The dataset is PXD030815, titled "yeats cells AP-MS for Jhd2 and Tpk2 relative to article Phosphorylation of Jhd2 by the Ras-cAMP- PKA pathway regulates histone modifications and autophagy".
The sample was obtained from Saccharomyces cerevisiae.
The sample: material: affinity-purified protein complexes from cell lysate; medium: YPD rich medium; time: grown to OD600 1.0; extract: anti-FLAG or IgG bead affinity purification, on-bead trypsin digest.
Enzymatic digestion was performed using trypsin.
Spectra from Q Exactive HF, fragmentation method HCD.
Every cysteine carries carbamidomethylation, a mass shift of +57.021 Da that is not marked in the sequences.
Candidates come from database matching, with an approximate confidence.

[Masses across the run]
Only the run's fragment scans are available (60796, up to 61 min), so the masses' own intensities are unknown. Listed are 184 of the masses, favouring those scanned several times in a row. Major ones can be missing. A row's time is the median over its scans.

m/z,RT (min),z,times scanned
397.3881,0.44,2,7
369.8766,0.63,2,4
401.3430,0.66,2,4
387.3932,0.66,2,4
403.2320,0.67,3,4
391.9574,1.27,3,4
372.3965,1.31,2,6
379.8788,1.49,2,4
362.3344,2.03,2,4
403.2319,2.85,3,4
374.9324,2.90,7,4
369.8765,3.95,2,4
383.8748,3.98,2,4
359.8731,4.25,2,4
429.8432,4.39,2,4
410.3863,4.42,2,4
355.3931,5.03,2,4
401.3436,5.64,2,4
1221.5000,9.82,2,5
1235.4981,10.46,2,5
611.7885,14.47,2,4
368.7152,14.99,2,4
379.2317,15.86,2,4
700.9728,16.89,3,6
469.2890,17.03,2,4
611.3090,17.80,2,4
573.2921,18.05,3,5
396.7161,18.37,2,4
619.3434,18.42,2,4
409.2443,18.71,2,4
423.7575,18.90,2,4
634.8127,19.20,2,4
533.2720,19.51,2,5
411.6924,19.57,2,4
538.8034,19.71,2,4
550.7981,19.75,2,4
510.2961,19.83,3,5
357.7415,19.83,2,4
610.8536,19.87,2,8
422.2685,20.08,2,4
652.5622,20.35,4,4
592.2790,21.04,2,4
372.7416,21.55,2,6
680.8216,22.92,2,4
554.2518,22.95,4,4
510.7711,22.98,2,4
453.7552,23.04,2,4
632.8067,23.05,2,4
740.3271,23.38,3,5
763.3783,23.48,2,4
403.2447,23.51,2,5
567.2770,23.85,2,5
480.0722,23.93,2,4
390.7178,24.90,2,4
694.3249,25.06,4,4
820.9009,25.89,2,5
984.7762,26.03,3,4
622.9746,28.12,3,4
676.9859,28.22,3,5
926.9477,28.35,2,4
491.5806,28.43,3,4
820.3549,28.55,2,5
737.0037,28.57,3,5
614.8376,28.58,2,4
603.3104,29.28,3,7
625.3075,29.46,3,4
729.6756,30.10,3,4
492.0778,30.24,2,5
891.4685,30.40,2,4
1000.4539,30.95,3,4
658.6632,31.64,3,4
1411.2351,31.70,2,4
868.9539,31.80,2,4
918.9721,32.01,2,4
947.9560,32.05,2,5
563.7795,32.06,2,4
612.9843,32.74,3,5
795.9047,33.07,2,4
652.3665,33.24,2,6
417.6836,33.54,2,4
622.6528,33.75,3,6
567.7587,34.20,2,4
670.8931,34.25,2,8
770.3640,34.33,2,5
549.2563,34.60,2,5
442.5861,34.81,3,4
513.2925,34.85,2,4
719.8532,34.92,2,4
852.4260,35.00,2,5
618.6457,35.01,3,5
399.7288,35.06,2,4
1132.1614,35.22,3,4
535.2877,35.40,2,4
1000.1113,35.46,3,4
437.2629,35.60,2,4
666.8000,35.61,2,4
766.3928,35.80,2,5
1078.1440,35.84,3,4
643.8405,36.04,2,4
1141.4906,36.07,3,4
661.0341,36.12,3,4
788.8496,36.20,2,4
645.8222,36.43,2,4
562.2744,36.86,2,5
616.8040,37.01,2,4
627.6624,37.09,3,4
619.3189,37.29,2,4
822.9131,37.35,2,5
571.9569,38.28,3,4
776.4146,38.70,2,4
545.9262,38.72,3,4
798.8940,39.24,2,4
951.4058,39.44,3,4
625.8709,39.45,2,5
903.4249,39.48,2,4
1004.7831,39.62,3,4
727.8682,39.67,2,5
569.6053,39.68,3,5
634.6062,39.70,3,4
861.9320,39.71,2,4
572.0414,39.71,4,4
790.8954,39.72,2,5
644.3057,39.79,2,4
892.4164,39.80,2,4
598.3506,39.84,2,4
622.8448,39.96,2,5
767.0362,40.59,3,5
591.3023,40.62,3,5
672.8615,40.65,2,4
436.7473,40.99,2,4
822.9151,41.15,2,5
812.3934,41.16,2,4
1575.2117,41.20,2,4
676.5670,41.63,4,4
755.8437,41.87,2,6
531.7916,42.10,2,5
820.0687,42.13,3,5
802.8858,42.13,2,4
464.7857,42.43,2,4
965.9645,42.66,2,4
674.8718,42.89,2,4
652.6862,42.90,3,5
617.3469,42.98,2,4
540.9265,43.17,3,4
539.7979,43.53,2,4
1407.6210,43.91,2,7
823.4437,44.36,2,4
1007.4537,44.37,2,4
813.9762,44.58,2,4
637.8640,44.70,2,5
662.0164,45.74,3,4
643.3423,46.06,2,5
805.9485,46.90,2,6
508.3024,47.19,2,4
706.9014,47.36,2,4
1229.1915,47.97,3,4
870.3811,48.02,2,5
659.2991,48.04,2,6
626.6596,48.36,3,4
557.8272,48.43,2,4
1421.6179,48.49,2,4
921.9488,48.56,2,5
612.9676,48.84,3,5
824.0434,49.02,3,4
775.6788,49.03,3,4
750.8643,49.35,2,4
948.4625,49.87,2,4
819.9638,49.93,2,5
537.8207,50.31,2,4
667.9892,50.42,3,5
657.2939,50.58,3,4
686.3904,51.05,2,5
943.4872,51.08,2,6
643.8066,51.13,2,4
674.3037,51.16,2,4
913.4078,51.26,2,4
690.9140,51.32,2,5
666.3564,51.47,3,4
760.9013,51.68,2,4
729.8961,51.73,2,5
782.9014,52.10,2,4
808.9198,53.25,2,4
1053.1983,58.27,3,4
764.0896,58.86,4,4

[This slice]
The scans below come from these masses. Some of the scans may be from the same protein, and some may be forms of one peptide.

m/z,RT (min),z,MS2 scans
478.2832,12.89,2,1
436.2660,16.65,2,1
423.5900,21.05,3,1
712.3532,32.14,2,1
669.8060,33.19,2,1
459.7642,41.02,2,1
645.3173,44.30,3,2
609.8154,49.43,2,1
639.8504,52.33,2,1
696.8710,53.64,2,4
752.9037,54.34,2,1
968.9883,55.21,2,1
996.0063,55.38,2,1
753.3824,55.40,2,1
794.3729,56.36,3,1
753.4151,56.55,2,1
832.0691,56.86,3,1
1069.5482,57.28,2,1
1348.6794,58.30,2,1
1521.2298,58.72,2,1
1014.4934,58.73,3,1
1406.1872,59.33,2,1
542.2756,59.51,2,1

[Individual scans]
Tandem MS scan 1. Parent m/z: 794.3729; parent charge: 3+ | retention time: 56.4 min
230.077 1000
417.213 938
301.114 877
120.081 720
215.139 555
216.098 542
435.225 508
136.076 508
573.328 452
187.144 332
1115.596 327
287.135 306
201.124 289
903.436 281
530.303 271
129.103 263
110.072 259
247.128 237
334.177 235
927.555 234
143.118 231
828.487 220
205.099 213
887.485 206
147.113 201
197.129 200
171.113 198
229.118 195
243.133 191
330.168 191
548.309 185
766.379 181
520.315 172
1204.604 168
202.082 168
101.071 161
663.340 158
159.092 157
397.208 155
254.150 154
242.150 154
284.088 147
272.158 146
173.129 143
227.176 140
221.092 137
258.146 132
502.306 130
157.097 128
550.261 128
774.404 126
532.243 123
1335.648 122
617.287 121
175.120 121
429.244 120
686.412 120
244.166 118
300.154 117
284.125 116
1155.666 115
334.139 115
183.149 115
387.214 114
Top candidate: NDAFGIEEGLMTTVHSMTATQK, probability 90%
From: Glyceraldehyde-3-phosphate dehydrogenase 2 (TDH2, P00358) (or a close relative)
What each peak is:
- b2, 230.08
- b3, 301.11
- immonium F, 120.08
- y8, 903.44
- y1-H2O, 129.10
- immonium H, 110.07
- y1, 147.11
- y5, 548.31
- y7, 766.38
- y11, 1204.60
- a2, 202.08
- immonium Q, 101.07
- b3-NH3, 284.09
- y2-NH3, 258.15
- y12, 1335.65
- y4-H2O, 429.24
- GIE internal, 300.15
- DAF internal, 334.14

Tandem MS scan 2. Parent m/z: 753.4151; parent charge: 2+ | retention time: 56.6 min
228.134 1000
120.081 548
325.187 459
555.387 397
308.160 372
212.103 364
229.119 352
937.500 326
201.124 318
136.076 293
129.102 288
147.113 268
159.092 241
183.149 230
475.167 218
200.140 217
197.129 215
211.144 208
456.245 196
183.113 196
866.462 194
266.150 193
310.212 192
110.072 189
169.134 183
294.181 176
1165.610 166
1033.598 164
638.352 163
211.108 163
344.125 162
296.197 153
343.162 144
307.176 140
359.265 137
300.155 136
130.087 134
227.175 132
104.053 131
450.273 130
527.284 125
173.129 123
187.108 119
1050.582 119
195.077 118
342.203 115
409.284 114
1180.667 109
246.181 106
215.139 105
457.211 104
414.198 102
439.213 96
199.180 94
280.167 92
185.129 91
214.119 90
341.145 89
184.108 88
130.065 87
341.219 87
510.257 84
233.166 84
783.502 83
Top candidate: LNIDIAIDSTGVFK, probability 99%
From: Glyceraldehyde-3-phosphate dehydrogenase 2 (TDH2, P00358)
What each peak is:
- b2, 228.13
- immonium F, 120.08
- y9, 937.50
- y1-H2O, 129.10
- y1, 147.11
- a2, 200.14
- b4, 456.25
- y8, 866.46
- y2, 294.18
- y11, 1165.61
- y6, 638.35
- b2-NH3, 211.11
- NID internal, 343.16
- DIA internal, 300.16
- y1-NH3, 130.09
- y4, 450.27
- y10, 1050.58
- IDI internal, 342.20
- b3, 341.22

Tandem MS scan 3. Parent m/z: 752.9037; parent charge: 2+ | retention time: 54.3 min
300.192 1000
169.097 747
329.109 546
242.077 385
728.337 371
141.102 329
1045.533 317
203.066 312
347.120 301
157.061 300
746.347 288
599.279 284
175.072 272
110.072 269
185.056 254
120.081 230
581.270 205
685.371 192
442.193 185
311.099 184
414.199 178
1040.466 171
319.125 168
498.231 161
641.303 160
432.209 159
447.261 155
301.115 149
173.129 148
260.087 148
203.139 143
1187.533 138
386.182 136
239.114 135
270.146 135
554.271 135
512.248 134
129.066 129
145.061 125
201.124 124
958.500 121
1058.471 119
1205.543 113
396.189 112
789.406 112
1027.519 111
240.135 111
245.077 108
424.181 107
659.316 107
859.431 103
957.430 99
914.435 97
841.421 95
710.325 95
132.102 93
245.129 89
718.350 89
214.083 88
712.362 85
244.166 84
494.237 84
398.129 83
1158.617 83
Top candidate: unidentified

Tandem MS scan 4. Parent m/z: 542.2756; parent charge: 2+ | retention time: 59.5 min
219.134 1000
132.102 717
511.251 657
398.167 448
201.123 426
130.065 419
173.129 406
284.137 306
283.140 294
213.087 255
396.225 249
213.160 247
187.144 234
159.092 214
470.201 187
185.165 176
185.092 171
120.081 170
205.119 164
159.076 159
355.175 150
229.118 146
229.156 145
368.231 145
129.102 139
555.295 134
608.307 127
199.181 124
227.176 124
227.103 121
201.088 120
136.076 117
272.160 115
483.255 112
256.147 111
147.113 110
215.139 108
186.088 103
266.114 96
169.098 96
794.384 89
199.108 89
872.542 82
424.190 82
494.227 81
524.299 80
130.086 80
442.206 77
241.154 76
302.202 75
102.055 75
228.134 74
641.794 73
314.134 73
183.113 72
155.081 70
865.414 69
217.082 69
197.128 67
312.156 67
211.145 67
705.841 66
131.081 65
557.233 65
Top candidate: DPANLPWASL, probability 99%
From: Glyceraldehyde-3-phosphate dehydrogenase 2 (TDH2, P00358)
What each peak is:
- y2, 219.13
- y1, 132.10
- b5, 511.25
- b4, 398.17
- y2-H2O, 201.12
- PAN internal, 283.14
- b2, 213.09
- PANL internal, 396.23
- immonium W, 159.09
- a2, 185.09
- AS internal, 159.08
- PWA internal, 355.18
- y5-H2O, 555.30
- b6, 608.31
- y3-H2O, 272.16
- a5, 483.26
- AN internal, 186.09
- b3-H2O, 266.11
- PA internal, 169.10
- b7, 794.38
- b5-NH3, 494.23
- PWAS internal, 442.21
- NL internal, 228.13
- b8, 865.41
- LP internal, 211.15
- AS-CO internal, 131.08

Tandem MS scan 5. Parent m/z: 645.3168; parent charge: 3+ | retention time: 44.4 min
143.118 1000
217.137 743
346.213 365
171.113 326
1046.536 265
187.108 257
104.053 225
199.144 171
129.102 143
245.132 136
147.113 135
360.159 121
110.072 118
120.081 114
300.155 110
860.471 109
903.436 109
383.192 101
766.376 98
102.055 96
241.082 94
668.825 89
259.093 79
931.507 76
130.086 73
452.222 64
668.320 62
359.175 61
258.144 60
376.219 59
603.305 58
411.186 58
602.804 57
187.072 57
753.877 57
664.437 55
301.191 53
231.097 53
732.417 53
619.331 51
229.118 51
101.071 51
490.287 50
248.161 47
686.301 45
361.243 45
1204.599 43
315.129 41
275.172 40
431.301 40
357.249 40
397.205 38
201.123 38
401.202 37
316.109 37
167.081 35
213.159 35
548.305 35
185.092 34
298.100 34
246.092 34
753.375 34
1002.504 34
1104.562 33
Relative to scan 1, the neutral mass is about 447.17 Da lighter. Shared peaks include scan 1's y1, y5, y7, y8 and y11.
Top candidate: GIEEGLMTTVHSMTATQK, probability 99%
From: Glyceraldehyde-3-phosphate dehydrogenase 2 (TDH2, P00358) (or a close relative)
What each peak is:
- a2, 143.12
- b2, 171.11
- immonium M, 104.05
- y1-H2O, 129.10
- y1, 147.11
- immonium H, 110.07
- b3, 300.16
- y8, 903.44
- y7, 766.38
- immonium E, 102.06
- y12(2+) iso1, 668.83
- y1-NH3, 130.09
- y8(2+), 452.22
- y12(2+), 668.32
- y2-NH3, 258.14
- y3, 376.22
- y11(2+) iso1, 603.31
- b4-H2O, 411.19
- y11(2+), 602.80
- y14(2+) iso1, 753.88
- immonium Q, 101.07
- y11, 1204.60
- y2, 275.17
- y5, 548.31
- y14(2+), 753.38
- y9, 1002.50

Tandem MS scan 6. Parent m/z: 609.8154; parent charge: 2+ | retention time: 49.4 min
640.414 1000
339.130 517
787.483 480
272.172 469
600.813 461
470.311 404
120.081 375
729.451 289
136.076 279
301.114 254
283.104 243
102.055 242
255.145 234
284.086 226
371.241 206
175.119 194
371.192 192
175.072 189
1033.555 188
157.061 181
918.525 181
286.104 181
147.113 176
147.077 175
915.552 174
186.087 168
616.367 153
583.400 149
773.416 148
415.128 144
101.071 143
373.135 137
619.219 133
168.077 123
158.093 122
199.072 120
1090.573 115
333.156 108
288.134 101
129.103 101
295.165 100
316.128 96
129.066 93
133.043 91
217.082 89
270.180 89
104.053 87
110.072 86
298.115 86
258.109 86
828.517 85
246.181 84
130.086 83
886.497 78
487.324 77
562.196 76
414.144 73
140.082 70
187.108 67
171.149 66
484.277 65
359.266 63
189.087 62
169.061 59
Top candidate: QGDMFGIVVPR, probability 90%
From: Ribosome-associated molecular chaperone SSB1 (SSB1, P11484)
What each peak is:
- y6, 640.41
- y7, 787.48
- y2, 272.17
- parent-H2O(2+), 600.81
- y4, 470.31
- immonium F, 120.08
- b3, 301.11
- b3-H2O, 283.10
- y2-NH3, 255.15
- b3-NH3, 284.09
- y3, 371.24
- y1, 175.12
- y9, 1033.56
- y8, 918.53
- b2, 186.09
- b4-NH3, 415.13
- a1, 101.07
- b6-NH3, 619.22
- b2-H2O, 168.08
- a2, 158.09
- y10, 1090.57
- GIV internal, 270.18
- immonium M, 104.05
- b5-NH3, 562.20
- b4-H2O, 414.14
- b2-NH3, 169.06

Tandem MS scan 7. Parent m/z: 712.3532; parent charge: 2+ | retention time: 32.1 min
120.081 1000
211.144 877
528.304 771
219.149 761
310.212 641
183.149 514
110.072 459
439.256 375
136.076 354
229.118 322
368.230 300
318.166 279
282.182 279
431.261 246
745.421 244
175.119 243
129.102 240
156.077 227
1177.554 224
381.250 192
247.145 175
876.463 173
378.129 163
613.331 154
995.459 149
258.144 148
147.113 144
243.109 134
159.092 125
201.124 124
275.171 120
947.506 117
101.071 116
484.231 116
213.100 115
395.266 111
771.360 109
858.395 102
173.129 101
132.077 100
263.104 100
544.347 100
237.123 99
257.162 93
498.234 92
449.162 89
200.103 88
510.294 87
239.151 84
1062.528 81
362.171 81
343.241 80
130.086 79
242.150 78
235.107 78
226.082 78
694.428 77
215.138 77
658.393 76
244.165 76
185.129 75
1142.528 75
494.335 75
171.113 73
Top candidate: VFDDAMSNLGVQK, probability 90%
From: Thiosulfate sulfurtransferase TUM1 (TUM1, Q08686)
What each peak is:
- immonium F, 120.08
- a2, 219.15
- y4, 431.26
- y7, 745.42
- y1-H2O, 129.10
- y11, 1177.55
- b2, 247.15
- y8, 876.46
- FDD internal, 378.13
- y2-NH3, 258.14
- y1, 147.11
- y2, 275.17
- y9, 947.51
- immonium Q, 101.07
- y5, 544.35
- y2-H2O, 257.16
- y10, 1062.53
- b3, 362.17
- y1-NH3, 130.09
- y6, 658.39

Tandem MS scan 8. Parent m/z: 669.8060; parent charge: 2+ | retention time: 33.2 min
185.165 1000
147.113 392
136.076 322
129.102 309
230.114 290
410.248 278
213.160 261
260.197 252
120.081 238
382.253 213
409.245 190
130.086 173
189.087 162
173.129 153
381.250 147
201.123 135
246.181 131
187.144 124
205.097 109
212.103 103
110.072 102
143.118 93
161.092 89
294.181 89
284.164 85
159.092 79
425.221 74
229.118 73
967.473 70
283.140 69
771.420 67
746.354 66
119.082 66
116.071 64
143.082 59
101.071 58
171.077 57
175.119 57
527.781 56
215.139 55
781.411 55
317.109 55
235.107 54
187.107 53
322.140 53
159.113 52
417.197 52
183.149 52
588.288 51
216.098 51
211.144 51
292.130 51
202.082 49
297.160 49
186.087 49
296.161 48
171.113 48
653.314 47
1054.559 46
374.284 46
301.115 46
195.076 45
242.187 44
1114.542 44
Top candidate: ISNDYSAYMFK, probability 99%
From: Glyceraldehyde-3-phosphate dehydrogenase 2 (TDH2, P00358)
What each peak is:
- y1, 147.11
- immonium Y, 136.08
- y1-H2O, 129.10
- immonium F, 120.08
- y1-NH3, 130.09
- a2, 173.13
- b2, 201.12
- y2, 294.18
- y3, 425.22
- y6, 746.35
- SND internal, 317.11
- YSA internal, 322.14
- y4, 588.29

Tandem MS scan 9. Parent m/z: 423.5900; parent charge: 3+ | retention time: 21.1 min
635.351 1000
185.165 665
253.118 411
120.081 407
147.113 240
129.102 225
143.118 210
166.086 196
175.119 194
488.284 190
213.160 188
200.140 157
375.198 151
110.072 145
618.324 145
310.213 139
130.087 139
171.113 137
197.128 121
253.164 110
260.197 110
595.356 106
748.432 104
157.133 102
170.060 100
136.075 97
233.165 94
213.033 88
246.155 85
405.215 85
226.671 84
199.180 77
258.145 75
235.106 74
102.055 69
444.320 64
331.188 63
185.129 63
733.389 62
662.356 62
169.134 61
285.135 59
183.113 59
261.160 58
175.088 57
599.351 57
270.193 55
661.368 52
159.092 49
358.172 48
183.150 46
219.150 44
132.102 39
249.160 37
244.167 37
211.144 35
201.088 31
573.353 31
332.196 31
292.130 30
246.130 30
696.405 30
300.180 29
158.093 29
Top candidate: IRPLDTEAIIK, probability 90%
From: Pyruvate dehydrogenase E1 component subunit beta, mitochondrial (PDB1, P32473)
What each peak is:
- y1, 147.11
- y1-H2O, 129.10
- b3-H2O(2+), 175.12
- y1-NH3, 130.09
- b2-NH3, 253.16
- y2, 260.20
- b5, 595.36
- immonium E, 102.06
- y4, 444.32
- b2, 270.19
- b6, 696.41

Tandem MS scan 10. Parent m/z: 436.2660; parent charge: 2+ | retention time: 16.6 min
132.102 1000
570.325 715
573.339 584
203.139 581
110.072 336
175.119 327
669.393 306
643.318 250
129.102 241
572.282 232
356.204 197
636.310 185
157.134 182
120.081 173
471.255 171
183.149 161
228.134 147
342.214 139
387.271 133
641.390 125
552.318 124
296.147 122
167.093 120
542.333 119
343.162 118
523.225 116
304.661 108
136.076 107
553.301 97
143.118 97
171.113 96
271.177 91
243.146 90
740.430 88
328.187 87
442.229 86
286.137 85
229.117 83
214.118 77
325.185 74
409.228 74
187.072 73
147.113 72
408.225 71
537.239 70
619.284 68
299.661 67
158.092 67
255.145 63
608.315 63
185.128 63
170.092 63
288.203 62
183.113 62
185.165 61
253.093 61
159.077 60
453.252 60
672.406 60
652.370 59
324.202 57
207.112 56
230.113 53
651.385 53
Top candidate: KNVEVVAL, probability 99%
From: Glyceraldehyde-3-phosphate dehydrogenase 2 (TDH2, P00358)
What each peak is:
- y1, 132.10
- b5, 570.33
- y2, 203.14
- b6, 669.39
- b4, 471.26
- b3, 342.21
- b5-H2O, 552.32
- a5, 542.33
- NVE internal, 343.16
- b5-NH3, 553.30
- b2, 243.15
- b7, 740.43
- VEV internal, 328.19
- NVEV internal, 442.23
- b3-NH3, 325.19
- y2-H2O, 185.13
- b6-NH3, 652.37
- b3-H2O, 324.20
- b6-H2O, 651.39

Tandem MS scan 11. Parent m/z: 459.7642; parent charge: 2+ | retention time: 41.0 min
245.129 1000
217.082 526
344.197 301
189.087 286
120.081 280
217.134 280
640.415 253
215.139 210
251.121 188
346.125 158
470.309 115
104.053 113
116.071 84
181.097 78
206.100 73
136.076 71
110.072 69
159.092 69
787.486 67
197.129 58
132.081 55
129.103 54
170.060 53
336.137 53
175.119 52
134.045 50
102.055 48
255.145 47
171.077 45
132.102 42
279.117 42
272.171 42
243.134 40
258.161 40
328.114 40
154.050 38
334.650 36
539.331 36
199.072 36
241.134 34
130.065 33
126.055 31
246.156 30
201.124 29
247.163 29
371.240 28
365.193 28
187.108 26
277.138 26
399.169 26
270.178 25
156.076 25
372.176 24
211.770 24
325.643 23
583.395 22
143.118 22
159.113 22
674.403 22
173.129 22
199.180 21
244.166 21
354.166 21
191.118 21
Against scan 6, the neutral mass is about 300.10 Da lighter. Shared peaks include that scan's y1, y2, y3, y4, y6 and y7.
Top candidate: MFGIVVPR, probability 99%
From: Ribosome-associated molecular chaperone SSB1 (SSB1, P11484)
What each peak is:
- immonium F, 120.08
- y6, 640.42
- a2, 251.12
- y4, 470.31
- immonium M, 104.05
- y7, 787.49
- b3, 336.14
- y1, 175.12
- y2-NH3, 255.15
- b2, 279.12
- y2, 272.17
- y3, 371.24
- y5, 583.40

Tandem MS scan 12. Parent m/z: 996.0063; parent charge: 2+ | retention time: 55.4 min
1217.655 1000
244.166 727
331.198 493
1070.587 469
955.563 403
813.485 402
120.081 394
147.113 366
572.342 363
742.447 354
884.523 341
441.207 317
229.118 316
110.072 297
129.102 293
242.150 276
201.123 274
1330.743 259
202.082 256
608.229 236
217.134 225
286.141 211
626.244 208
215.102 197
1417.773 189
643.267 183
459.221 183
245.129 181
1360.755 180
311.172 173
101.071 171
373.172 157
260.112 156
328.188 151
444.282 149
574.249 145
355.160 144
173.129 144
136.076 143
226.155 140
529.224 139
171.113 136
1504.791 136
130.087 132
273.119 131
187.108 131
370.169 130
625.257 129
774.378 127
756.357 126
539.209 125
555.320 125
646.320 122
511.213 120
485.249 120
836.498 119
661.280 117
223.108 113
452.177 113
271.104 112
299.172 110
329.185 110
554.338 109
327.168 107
Top candidate: LGDSNSSIFDAAAGIQLSPK, probability 99%
From: Glyceraldehyde-3-phosphate dehydrogenase 2 (TDH2, P00358)
What each peak is:
- y12, 1217.66
- y2, 244.17
- y3, 331.20
- y11, 1070.59
- y10, 955.56
- y8, 813.49
- immonium F, 120.08
- y1, 147.11
- y5, 572.34
- y7, 742.45
- y9, 884.52
- y1-H2O, 129.10
- IQ internal, 242.15
- SI internal, 201.12
- y13, 1330.74
- SN internal, 202.08
- b3, 286.14
- y14, 1417.77
- b7-H2O, 643.27
- QLS-H2O internal, 311.17
- immonium Q, 101.07
- b4, 373.17
- y4, 444.28
- b6, 574.25
- b4-H2O, 355.16
- SI-CO internal, 173.13
- y2-H2O, 226.16
- b2, 171.11
- y15, 1504.79
- y1-NH3, 130.09
- b8-H2O, 756.36
- y5-NH3, 555.32
- b7, 661.28
- GIQ internal, 299.17
- QLS internal, 329.19

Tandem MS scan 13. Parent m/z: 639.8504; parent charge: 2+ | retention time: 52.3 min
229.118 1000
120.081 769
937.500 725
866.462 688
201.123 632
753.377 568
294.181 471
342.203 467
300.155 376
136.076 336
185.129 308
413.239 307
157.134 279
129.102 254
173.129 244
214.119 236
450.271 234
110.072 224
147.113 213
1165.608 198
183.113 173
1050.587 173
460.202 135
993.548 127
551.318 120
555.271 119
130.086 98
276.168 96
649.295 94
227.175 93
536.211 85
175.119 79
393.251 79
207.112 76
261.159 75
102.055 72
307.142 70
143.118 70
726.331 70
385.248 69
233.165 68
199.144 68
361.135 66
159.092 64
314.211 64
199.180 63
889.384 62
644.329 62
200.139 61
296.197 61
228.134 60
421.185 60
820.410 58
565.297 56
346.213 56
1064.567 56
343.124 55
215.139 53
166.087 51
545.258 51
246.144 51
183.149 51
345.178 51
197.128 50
Against scan 2, this peptide measures about 227.13 Da lighter. The peaks in common include scan 2's y1, y2, y4, y8, y9, y10 and y11. Shifted by that mass: that scan's b4 to 229.12 (b2 here).
Top candidate: IDIAIDSTGVFK, probability 99%
From: Glyceraldehyde-3-phosphate dehydrogenase 2 (TDH2, P00358)
What each peak is:
- b2, 229.12
- immonium F, 120.08
- y9, 937.50
- y8, 866.46
- a2, 201.12
- y7, 753.38
- y2, 294.18
- b3, 342.20
- DIA internal, 300.16
- IA internal, 185.13
- b4, 413.24
- IA-CO internal, 157.13
- y1-H2O, 129.10
- y4, 450.27
- y1, 147.11
- y11, 1165.61
- y10, 1050.59
- y5, 551.32
- y1-NH3, 130.09
- y2-H2O, 276.17
- y3, 393.25
- DSTG internal, 361.14
- a3, 314.21
- STGV internal, 345.18

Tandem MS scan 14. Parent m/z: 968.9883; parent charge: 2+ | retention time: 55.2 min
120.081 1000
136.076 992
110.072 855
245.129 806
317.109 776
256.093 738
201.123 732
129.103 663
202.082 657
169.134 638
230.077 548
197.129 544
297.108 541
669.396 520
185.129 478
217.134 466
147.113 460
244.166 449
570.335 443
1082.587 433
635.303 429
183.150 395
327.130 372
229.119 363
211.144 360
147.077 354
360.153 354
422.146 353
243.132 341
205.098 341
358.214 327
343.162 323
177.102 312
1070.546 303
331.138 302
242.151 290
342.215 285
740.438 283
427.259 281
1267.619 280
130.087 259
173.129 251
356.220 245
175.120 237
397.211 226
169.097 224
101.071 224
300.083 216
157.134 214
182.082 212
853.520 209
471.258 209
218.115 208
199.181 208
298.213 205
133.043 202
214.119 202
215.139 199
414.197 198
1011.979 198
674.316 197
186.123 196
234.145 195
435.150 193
Compared with scan 10, this peptide measures about 1065.44 Da heavier. Recurring here: scan 10's b3, b4, b5, b6 and b7.
Top candidate: KNVEVVALNDPFISNDY, probability 99%
From: Glyceraldehyde-3-phosphate dehydrogenase 2 (TDH2, P00358)
What each peak is:
- immonium F, 120.08
- immonium Y, 136.08
- SND internal, 317.11
- y2, 297.11
- b6, 669.40
- b5, 570.34
- b10, 1082.59
- NDP internal, 327.13
- PFI internal, 358.21
- NVE internal, 343.16
- b3, 342.22
- b7, 740.44
- b8(2+), 427.26
- y1, 182.08
- b8, 853.52
- b4, 471.26
- ALND internal, 414.20
- PFISND internal, 674.32

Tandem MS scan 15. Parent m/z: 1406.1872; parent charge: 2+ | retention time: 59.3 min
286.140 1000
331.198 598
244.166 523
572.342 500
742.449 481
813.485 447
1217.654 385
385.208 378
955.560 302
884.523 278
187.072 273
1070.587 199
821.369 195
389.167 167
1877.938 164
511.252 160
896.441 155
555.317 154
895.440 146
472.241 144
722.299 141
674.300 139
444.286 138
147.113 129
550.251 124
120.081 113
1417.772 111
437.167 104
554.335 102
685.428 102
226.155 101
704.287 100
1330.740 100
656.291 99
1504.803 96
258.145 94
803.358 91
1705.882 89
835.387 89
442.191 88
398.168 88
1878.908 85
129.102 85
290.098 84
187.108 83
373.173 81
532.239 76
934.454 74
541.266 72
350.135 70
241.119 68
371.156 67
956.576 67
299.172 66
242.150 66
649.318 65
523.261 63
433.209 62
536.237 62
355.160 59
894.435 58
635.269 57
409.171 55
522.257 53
Compared with scan 12, the neutral mass is about 820.36 Da heavier. Shared peaks include scan 12's y8, y9, y10, y11, y12, y13, y14 and y15.
Top candidate: DAVVSSDFLGDSNSSIFDAAAGIQLSPK, probability 99%
From: Glyceraldehyde-3-phosphate dehydrogenase 2 (TDH2, P00358)
What each peak is:
- b3, 286.14
- y3, 331.20
- y2, 244.17
- y5, 572.34
- y7, 742.45
- y8, 813.49
- y12, 1217.65
- b4, 385.21
- y10, 955.56
- y9, 884.52
- b2, 187.07
- y11, 1070.59
- b8, 821.37
- VSSD internal, 389.17
- y19, 1877.94
- y5-NH3, 555.32
- b5, 472.24
- b7, 674.30
- y4, 444.29
- y1, 147.11
- immonium F, 120.08
- y14, 1417.77
- SSDF internal, 437.17
- y5-H2O, 554.34
- y6, 685.43
- y2-H2O, 226.16
- y13, 1330.74
- b7-H2O, 656.29
- y15, 1504.80
- a3, 258.15
- b8-H2O, 803.36
- y17, 1705.88
- y1-H2O, 129.10
- SSD internal, 290.10
- VS internal, 187.11
- LGDS internal, 373.17
- b9, 934.45
- b6-H2O, 541.27
- SDF internal, 350.14
- GIQ internal, 299.17
- IQ internal, 242.15
- DFLG internal, 433.21

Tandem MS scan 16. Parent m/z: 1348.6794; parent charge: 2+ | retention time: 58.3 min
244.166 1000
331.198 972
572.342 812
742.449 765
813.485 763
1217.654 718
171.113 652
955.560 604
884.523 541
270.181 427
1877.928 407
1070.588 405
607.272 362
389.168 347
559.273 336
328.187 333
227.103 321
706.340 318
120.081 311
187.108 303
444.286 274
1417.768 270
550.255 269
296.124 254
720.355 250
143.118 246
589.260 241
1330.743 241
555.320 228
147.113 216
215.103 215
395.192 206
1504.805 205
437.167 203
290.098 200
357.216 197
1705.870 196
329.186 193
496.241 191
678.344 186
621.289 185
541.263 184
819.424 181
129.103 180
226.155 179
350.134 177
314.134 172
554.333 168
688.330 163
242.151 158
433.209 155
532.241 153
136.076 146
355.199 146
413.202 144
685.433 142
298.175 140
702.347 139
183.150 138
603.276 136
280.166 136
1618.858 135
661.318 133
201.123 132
Against scan 15, the neutral mass is about 115.02 Da lighter. Shared peaks include scan 15's y10, y11, y12, y13, y14, y15, y17 and y19. Shifted by that mass: scan 15's b5 to 357.22 (b4 here), b7 to 559.27 (b6 here), b8 to 706.34 (b7 here), b9 to 819.42 (b8 here).
Top candidate: AVVSSDFLGDSNSSIFDAAAGIQLSPK, probability 99%
From: Glyceraldehyde-3-phosphate dehydrogenase 2 (TDH2, P00358)
What each peak is:
- y2, 244.17
- y3, 331.20
- y5, 572.34
- y7, 742.45
- y8, 813.49
- y12, 1217.65
- b2, 171.11
- y10, 955.56
- y9, 884.52
- b3, 270.18
- y19, 1877.93
- y11, 1070.59
- VSSD internal, 389.17
- b6, 559.27
- b7, 706.34
- immonium F, 120.08
- VS internal, 187.11
- y4, 444.29
- y14, 1417.77
- a2, 143.12
- y13, 1330.74
- y5-NH3, 555.32
- y1, 147.11
- y15, 1504.81
- SSDF internal, 437.17
- SSD internal, 290.10
- b4, 357.22
- y17, 1705.87
- QLS internal, 329.19
- a7, 678.34
- b6-H2O, 541.26
- b8, 819.42
- y1-H2O, 129.10
- y2-H2O, 226.16
- SDF internal, 350.13
- y5-H2O, 554.33
- b7-H2O, 688.33
- IQ internal, 242.15
- DFLG internal, 433.21
- y6, 685.43
- LSP internal, 298.18
- LSP-H2O internal, 280.17
- y16, 1618.86
- SI internal, 201.12

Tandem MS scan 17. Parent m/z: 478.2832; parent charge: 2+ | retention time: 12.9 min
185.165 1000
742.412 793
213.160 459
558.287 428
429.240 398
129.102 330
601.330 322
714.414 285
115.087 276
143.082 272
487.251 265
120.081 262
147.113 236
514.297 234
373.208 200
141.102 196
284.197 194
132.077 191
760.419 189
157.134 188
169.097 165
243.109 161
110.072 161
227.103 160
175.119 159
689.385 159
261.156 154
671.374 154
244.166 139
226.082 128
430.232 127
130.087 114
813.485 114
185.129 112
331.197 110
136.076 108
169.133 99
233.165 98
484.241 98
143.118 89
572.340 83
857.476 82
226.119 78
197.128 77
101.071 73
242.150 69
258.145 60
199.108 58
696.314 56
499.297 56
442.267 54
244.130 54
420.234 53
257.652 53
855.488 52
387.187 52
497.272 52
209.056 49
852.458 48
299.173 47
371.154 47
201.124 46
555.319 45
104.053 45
Top candidate: VIAIAGGPEK with an M+1 precursor, probability 90%
What each peak is:
- a2, 185.17
- y8, 742.41
- b2, 213.16
- y6, 558.29
- y1-H2O, 129.10
- y5, 487.25
- y1, 147.11
- y3, 373.21
- b3, 284.20
- y7, 671.37
- y4, 430.23
- y1-NH3, 130.09
- IAG internal, 242.15
- y2-H2O, 258.15
- y5(2+), 244.13
- y9, 855.49
- IAGG internal, 299.17

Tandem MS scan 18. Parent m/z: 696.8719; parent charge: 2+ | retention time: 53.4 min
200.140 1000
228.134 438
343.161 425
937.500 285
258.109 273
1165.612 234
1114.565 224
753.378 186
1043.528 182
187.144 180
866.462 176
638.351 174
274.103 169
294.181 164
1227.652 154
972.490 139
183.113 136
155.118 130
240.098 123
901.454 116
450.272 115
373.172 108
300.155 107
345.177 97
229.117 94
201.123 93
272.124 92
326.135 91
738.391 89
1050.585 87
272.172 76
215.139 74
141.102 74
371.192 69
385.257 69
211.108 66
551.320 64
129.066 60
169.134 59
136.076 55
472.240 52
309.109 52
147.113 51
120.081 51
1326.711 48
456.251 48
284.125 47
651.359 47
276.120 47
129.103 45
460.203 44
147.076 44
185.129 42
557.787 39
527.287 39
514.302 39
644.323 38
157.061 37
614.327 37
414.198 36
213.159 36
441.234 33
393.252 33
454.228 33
Against scan 2, this peptide measures about 113.09 Da lighter. Recurring here: scan 2's y1, y2, y4, y6, y8, y9, y10 and y11. Shifted by that mass: that scan's b3 to 228.13 (b2 here), b4 to 343.16 (b3 here).
Top candidate: NIDIAIDSTGVFK, probability 99%
From: Glyceraldehyde-3-phosphate dehydrogenase 2 (TDH2, P00358)
What each peak is:
- a2, 200.14
- b2, 228.13
- b3, 343.16
- y9, 937.50
- y11, 1165.61
- y7, 753.38
- y8, 866.46
- y6, 638.35
- y2, 294.18
- y4, 450.27
- DIA internal, 300.16
- STGV internal, 345.18
- ID internal, 229.12
- ID-CO internal, 201.12
- b3-NH3, 326.14
- y10, 1050.59
- b2-NH3, 211.11
- y5, 551.32
- y1, 147.11
- immonium F, 120.08
- b4, 456.25
- y1-H2O, 129.10
- IA internal, 185.13
- b5, 527.29
- y3, 393.25

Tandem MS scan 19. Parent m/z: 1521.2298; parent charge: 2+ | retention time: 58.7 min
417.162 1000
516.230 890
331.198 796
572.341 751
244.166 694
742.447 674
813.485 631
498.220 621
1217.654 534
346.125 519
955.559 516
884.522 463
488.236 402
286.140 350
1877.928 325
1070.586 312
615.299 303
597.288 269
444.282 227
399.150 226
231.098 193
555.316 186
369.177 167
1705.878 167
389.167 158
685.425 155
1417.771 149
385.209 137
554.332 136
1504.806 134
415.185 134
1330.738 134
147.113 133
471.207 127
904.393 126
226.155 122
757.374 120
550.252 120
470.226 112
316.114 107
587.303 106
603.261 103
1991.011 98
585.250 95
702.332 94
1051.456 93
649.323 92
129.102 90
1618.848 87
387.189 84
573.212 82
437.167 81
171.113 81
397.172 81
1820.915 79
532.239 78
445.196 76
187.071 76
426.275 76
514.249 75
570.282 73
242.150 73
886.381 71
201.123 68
Compared with scan 15, this peptide measures about 230.09 Da heavier. The peaks in common include that scan's y10, y11, y12, y13, y14, y15, y17 and y19. Shifted by that mass: scan 15's b2 to 417.16 (b4 here), b3 to 516.23 (b5 here), b4 to 615.30 (b6 here), b5 to 702.33 (b7 here), b7 to 904.39 (b9 here).
Top candidate: TEDAVVSSDFLGDSNSSIFDAAAGIQLSPK, probability 99%
From: Glyceraldehyde-3-phosphate dehydrogenase 2 (TDH2, P00358)
What each peak is:
- b4, 417.16
- b5, 516.23
- y3, 331.20
- y5, 572.34
- y2, 244.17
- y7, 742.45
- y8, 813.49
- b5-H2O, 498.22
- y12, 1217.65
- b3, 346.13
- y10, 955.56
- y9, 884.52
- a5, 488.24
- DAV internal, 286.14
- y19, 1877.93
- y11, 1070.59
- b6, 615.30
- b6-H2O, 597.29
- y4, 444.28
- b4-H2O, 399.15
- b2, 231.10
- y5-NH3, 555.32
- y17, 1705.88
- a4, 389.17
- y6, 685.43
- y14, 1417.77
- DAVV internal, 385.21
- y5-H2O, 554.33
- y15, 1504.81
- EDAV internal, 415.19
- y13, 1330.74
- y1, 147.11
- b9, 904.39
- y2-H2O, 226.16
- EDA internal, 316.11
- a6, 587.30
- y20, 1991.01
- b7, 702.33
- b10, 1051.46
- y1-H2O, 129.10
- y16, 1618.85
- SSDF internal, 437.17
- AV internal, 171.11
- y18, 1820.92
- DA internal, 187.07
- y4-H2O, 426.28
- IQ internal, 242.15
- b9-H2O, 886.38
- SI internal, 201.12

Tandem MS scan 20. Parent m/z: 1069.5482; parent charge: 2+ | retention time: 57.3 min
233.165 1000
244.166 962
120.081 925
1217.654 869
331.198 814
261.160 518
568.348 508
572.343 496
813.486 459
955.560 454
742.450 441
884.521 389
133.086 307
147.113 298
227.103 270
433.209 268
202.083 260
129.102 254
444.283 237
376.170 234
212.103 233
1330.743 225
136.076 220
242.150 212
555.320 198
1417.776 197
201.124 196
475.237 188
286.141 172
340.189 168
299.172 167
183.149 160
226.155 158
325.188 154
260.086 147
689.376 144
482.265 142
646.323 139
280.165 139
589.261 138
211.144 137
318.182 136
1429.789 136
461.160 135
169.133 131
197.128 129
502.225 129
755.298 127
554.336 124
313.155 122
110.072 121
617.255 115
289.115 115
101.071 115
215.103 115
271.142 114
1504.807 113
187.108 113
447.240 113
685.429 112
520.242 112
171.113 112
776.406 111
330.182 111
Compared with scan 12, the neutral mass is about 147.08 Da heavier. The peaks in common include scan 12's y7, y8, y9, y10, y12, y13, y14 and y15.
Top candidate: FLGDSNSSIFDAAAGIQLSPK, probability 90%
From: Glyceraldehyde-3-phosphate dehydrogenase 2 (TDH2, P00358)
What each peak is:
- a2, 233.17
- y2, 244.17
- immonium F, 120.08
- y12, 1217.65
- y3, 331.20
- b2, 261.16
- y5, 572.34
- y8, 813.49
- y10, 955.56
- y7, 742.45
- y9, 884.52
- y1, 147.11
- b4, 433.21
- SN internal, 202.08
- y1-H2O, 129.10
- y4, 444.28
- y13, 1330.74
- IQ internal, 242.15
- y5-NH3, 555.32
- y14, 1417.78
- SI internal, 201.12
- LGD internal, 286.14
- GIQ internal, 299.17
- y2-H2O, 226.16
- GDS internal, 260.09
- b3, 318.18
- b5-H2O, 502.23
- y5-H2O, 554.34
- b6-NH3, 617.26
- SNS internal, 289.12
- immonium Q, 101.07
- AAAG internal, 271.14
- y15, 1504.81
- y6, 685.43
- b5, 520.24
- LG internal, 171.11

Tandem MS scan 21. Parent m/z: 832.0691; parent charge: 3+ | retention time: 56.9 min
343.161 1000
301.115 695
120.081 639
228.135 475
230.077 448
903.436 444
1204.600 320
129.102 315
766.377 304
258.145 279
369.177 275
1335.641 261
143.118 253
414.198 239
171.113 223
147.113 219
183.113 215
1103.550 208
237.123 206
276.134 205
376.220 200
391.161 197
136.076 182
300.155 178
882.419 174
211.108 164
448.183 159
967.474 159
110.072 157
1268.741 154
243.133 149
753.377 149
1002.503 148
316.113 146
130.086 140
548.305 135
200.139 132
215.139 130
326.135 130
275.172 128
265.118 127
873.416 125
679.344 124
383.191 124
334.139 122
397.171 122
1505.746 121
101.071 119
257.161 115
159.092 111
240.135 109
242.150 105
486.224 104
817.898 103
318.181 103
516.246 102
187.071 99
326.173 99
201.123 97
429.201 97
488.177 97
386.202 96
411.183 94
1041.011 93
Relative to scan 1, the neutral mass is about 113.09 Da heavier. Shared peaks include scan 1's y1, y5, y7, y8, y11 and y12. Shifted by that mass: scan 1's b2 to 343.16 (b3 here), b3 to 414.20 (b4 here).
Top candidate: INDAFGIEEGLMTTVHSMTATQK, probability 99%
From: Glyceraldehyde-3-phosphate dehydrogenase 2 (TDH2, P00358) (or a close relative)
What each peak is:
- b3, 343.16
- NDA internal, 301.12
- immonium F, 120.08
- b2, 228.14
- ND internal, 230.08
- y8, 903.44
- y11, 1204.60
- y1-H2O, 129.10
- y7, 766.38
- y2-NH3, 258.15
- y12, 1335.64
- GI-CO internal, 143.12
- b4, 414.20
- GI internal, 171.11
- y1, 147.11
- TV-H2O internal, 183.11
- y10, 1103.55
- AFG internal, 276.13
- y3, 376.22
- DAFG internal, 391.16
- GIE internal, 300.16
- y16(2+), 882.42
- b2-NH3, 211.11
- NDAF internal, 448.18
- y18(2+), 967.47
- immonium H, 110.07
- IE internal, 243.13
- y14(2+), 753.38
- y9, 1002.50
- EEG internal, 316.11
- y1-NH3, 130.09
- y5, 548.31
- a2, 200.14
- IE-CO internal, 215.14
- b3-NH3, 326.14
- y2, 275.17
- y16-H2O(2+), 873.42
- y6, 679.34
- DAF internal, 334.14
- b4-NH3, 397.17
- y14, 1505.75
- immonium Q, 101.07
- y2-H2O, 257.16
- y15(2+), 817.90
- FGI internal, 318.18
- DA internal, 187.07
- TV internal, 201.12
- GIEE internal, 429.20
- a4, 386.20
- y19(2+), 1041.01

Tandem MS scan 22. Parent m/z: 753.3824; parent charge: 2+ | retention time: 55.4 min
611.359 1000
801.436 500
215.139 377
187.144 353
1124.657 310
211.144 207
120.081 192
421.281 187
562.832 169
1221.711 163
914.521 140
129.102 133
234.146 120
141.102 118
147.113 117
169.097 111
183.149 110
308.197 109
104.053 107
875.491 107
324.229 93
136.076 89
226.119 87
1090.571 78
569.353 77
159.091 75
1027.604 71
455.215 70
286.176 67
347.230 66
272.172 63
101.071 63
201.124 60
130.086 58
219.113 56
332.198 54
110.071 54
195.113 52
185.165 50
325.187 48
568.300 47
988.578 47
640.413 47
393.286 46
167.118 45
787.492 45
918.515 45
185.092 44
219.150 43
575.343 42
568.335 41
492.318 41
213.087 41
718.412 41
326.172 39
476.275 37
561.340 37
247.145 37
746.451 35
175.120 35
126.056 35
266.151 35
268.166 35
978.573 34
Against scan 6, the neutral mass is about 287.13 Da heavier. Recurring here: that scan's y1, y2, y6, y7, y8 and y10.
Top candidate: VGMQGDMFGIVVPR, probability 65%
From: Ribosome-associated molecular chaperone SSB1 (SSB1, P11484), if the peptide is right
What each peak is:
- immonium F, 120.08
- a2, 129.10
- immonium M, 104.05
- y10, 1090.57
- b5-H2O, 455.22
- y2, 272.17
- immonium Q, 101.07
- y6, 640.41
- y7, 787.49
- y8, 918.52
- y1, 175.12

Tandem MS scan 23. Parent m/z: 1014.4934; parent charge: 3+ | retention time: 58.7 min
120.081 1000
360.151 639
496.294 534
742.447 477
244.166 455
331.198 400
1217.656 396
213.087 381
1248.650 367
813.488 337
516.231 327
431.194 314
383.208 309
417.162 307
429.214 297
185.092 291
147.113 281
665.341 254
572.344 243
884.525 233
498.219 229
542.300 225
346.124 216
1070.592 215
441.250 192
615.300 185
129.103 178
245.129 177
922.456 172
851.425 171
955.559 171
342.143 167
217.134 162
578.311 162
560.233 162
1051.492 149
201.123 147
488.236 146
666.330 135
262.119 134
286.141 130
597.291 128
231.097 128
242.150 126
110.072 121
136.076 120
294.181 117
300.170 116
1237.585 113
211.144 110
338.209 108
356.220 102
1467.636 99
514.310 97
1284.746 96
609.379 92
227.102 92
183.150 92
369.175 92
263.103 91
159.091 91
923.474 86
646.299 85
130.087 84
The same neutral mass as scan 19, in a different charge state and at about the same time. Shared peaks include scan 19's y3, y5, y7, y8, y9, y10, y11 and y12.
Top candidate: TEDAVVSSDFLGDSNSSIFDAAAGIQLSPK, probability 99%
From: Glyceraldehyde-3-phosphate dehydrogenase 2 (TDH2, P00358)
What each peak is:
- immonium F, 120.08
- y7, 742.45
- y2, 244.17
- y3, 331.20
- y12, 1217.66
- b2-H2O, 213.09
- y8, 813.49
- b5, 516.23
- b4, 417.16
- SP internal, 185.09
- y1, 147.11
- y5, 572.34
- y9, 884.53
- b5-H2O, 498.22
- b3, 346.12
- y11, 1070.59
- b6, 615.30
- y1-H2O, 129.10
- y10, 955.56
- SI internal, 201.12
- a5, 488.24
- DAV internal, 286.14
- b6-H2O, 597.29
- b2, 231.10
- IQ internal, 242.15
- DF internal, 263.10
- y1-NH3, 130.09

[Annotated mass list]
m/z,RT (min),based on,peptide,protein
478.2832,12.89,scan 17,VIAIAGGPEK with an M+1 precursor,-
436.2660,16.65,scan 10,KNVEVVAL,TDH2
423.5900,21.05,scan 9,IRPLDTEAIIK,PDB1
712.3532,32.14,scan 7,VFDDAMSNLGVQK,TUM1
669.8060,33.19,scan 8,ISNDYSAYMFK,TDH2
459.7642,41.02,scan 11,MFGIVVPR,SSB1
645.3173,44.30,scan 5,GIEEGLMTTVHSMTATQK,TDH2 (or a close relative)
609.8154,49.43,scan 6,QGDMFGIVVPR,SSB1
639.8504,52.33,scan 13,IDIAIDSTGVFK,TDH2
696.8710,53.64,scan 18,NIDIAIDSTGVFK,TDH2
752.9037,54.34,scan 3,not assigned,-
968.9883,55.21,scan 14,KNVEVVALNDPFISNDY,TDH2
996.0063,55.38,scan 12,LGDSNSSIFDAAAGIQLSPK,TDH2
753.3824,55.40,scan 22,VGMQGDMFGIVVPR (uncertain),"SSB1, if the peptide is right"
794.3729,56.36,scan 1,NDAFGIEEGLMTTVHSMTATQK,TDH2 (or a close relative)
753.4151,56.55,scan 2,LNIDIAIDSTGVFK,TDH2
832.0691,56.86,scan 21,INDAFGIEEGLMTTVHSMTATQK,TDH2 (or a close relative)
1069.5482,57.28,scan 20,FLGDSNSSIFDAAAGIQLSPK,TDH2
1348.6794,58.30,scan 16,AVVSSDFLGDSNSSIFDAAAGIQLSPK,TDH2
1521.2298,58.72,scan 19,TEDAVVSSDFLGDSNSSIFDAAAGIQLSPK,TDH2
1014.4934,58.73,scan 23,TEDAVVSSDFLGDSNSSIFDAAAGIQLSPK,TDH2
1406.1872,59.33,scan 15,DAVVSSDFLGDSNSSIFDAAAGIQLSPK,TDH2
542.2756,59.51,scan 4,DPANLPWASL,TDH2

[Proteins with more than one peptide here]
- Scans 1, 2, 4, 5, 8, 10, 12, 13, 14, 15, 16, 18, 19, 20, 21 and 23: 15 peptides of Glyceraldehyde-3-phosphate dehydrogenase 2 (TDH2, P00358). These scans cover residues 24-46, 79-101, 162-184 and 275-304 of its 332 residues. 3 of the peptides could also come from a close relative.
- Scans 6 and 11: 2 peptides of Ribosome-associated molecular chaperone SSB1 (SSB1, P11484). These scans cover residues 410-420 of its 613 residues. Scan 22 may belong here too.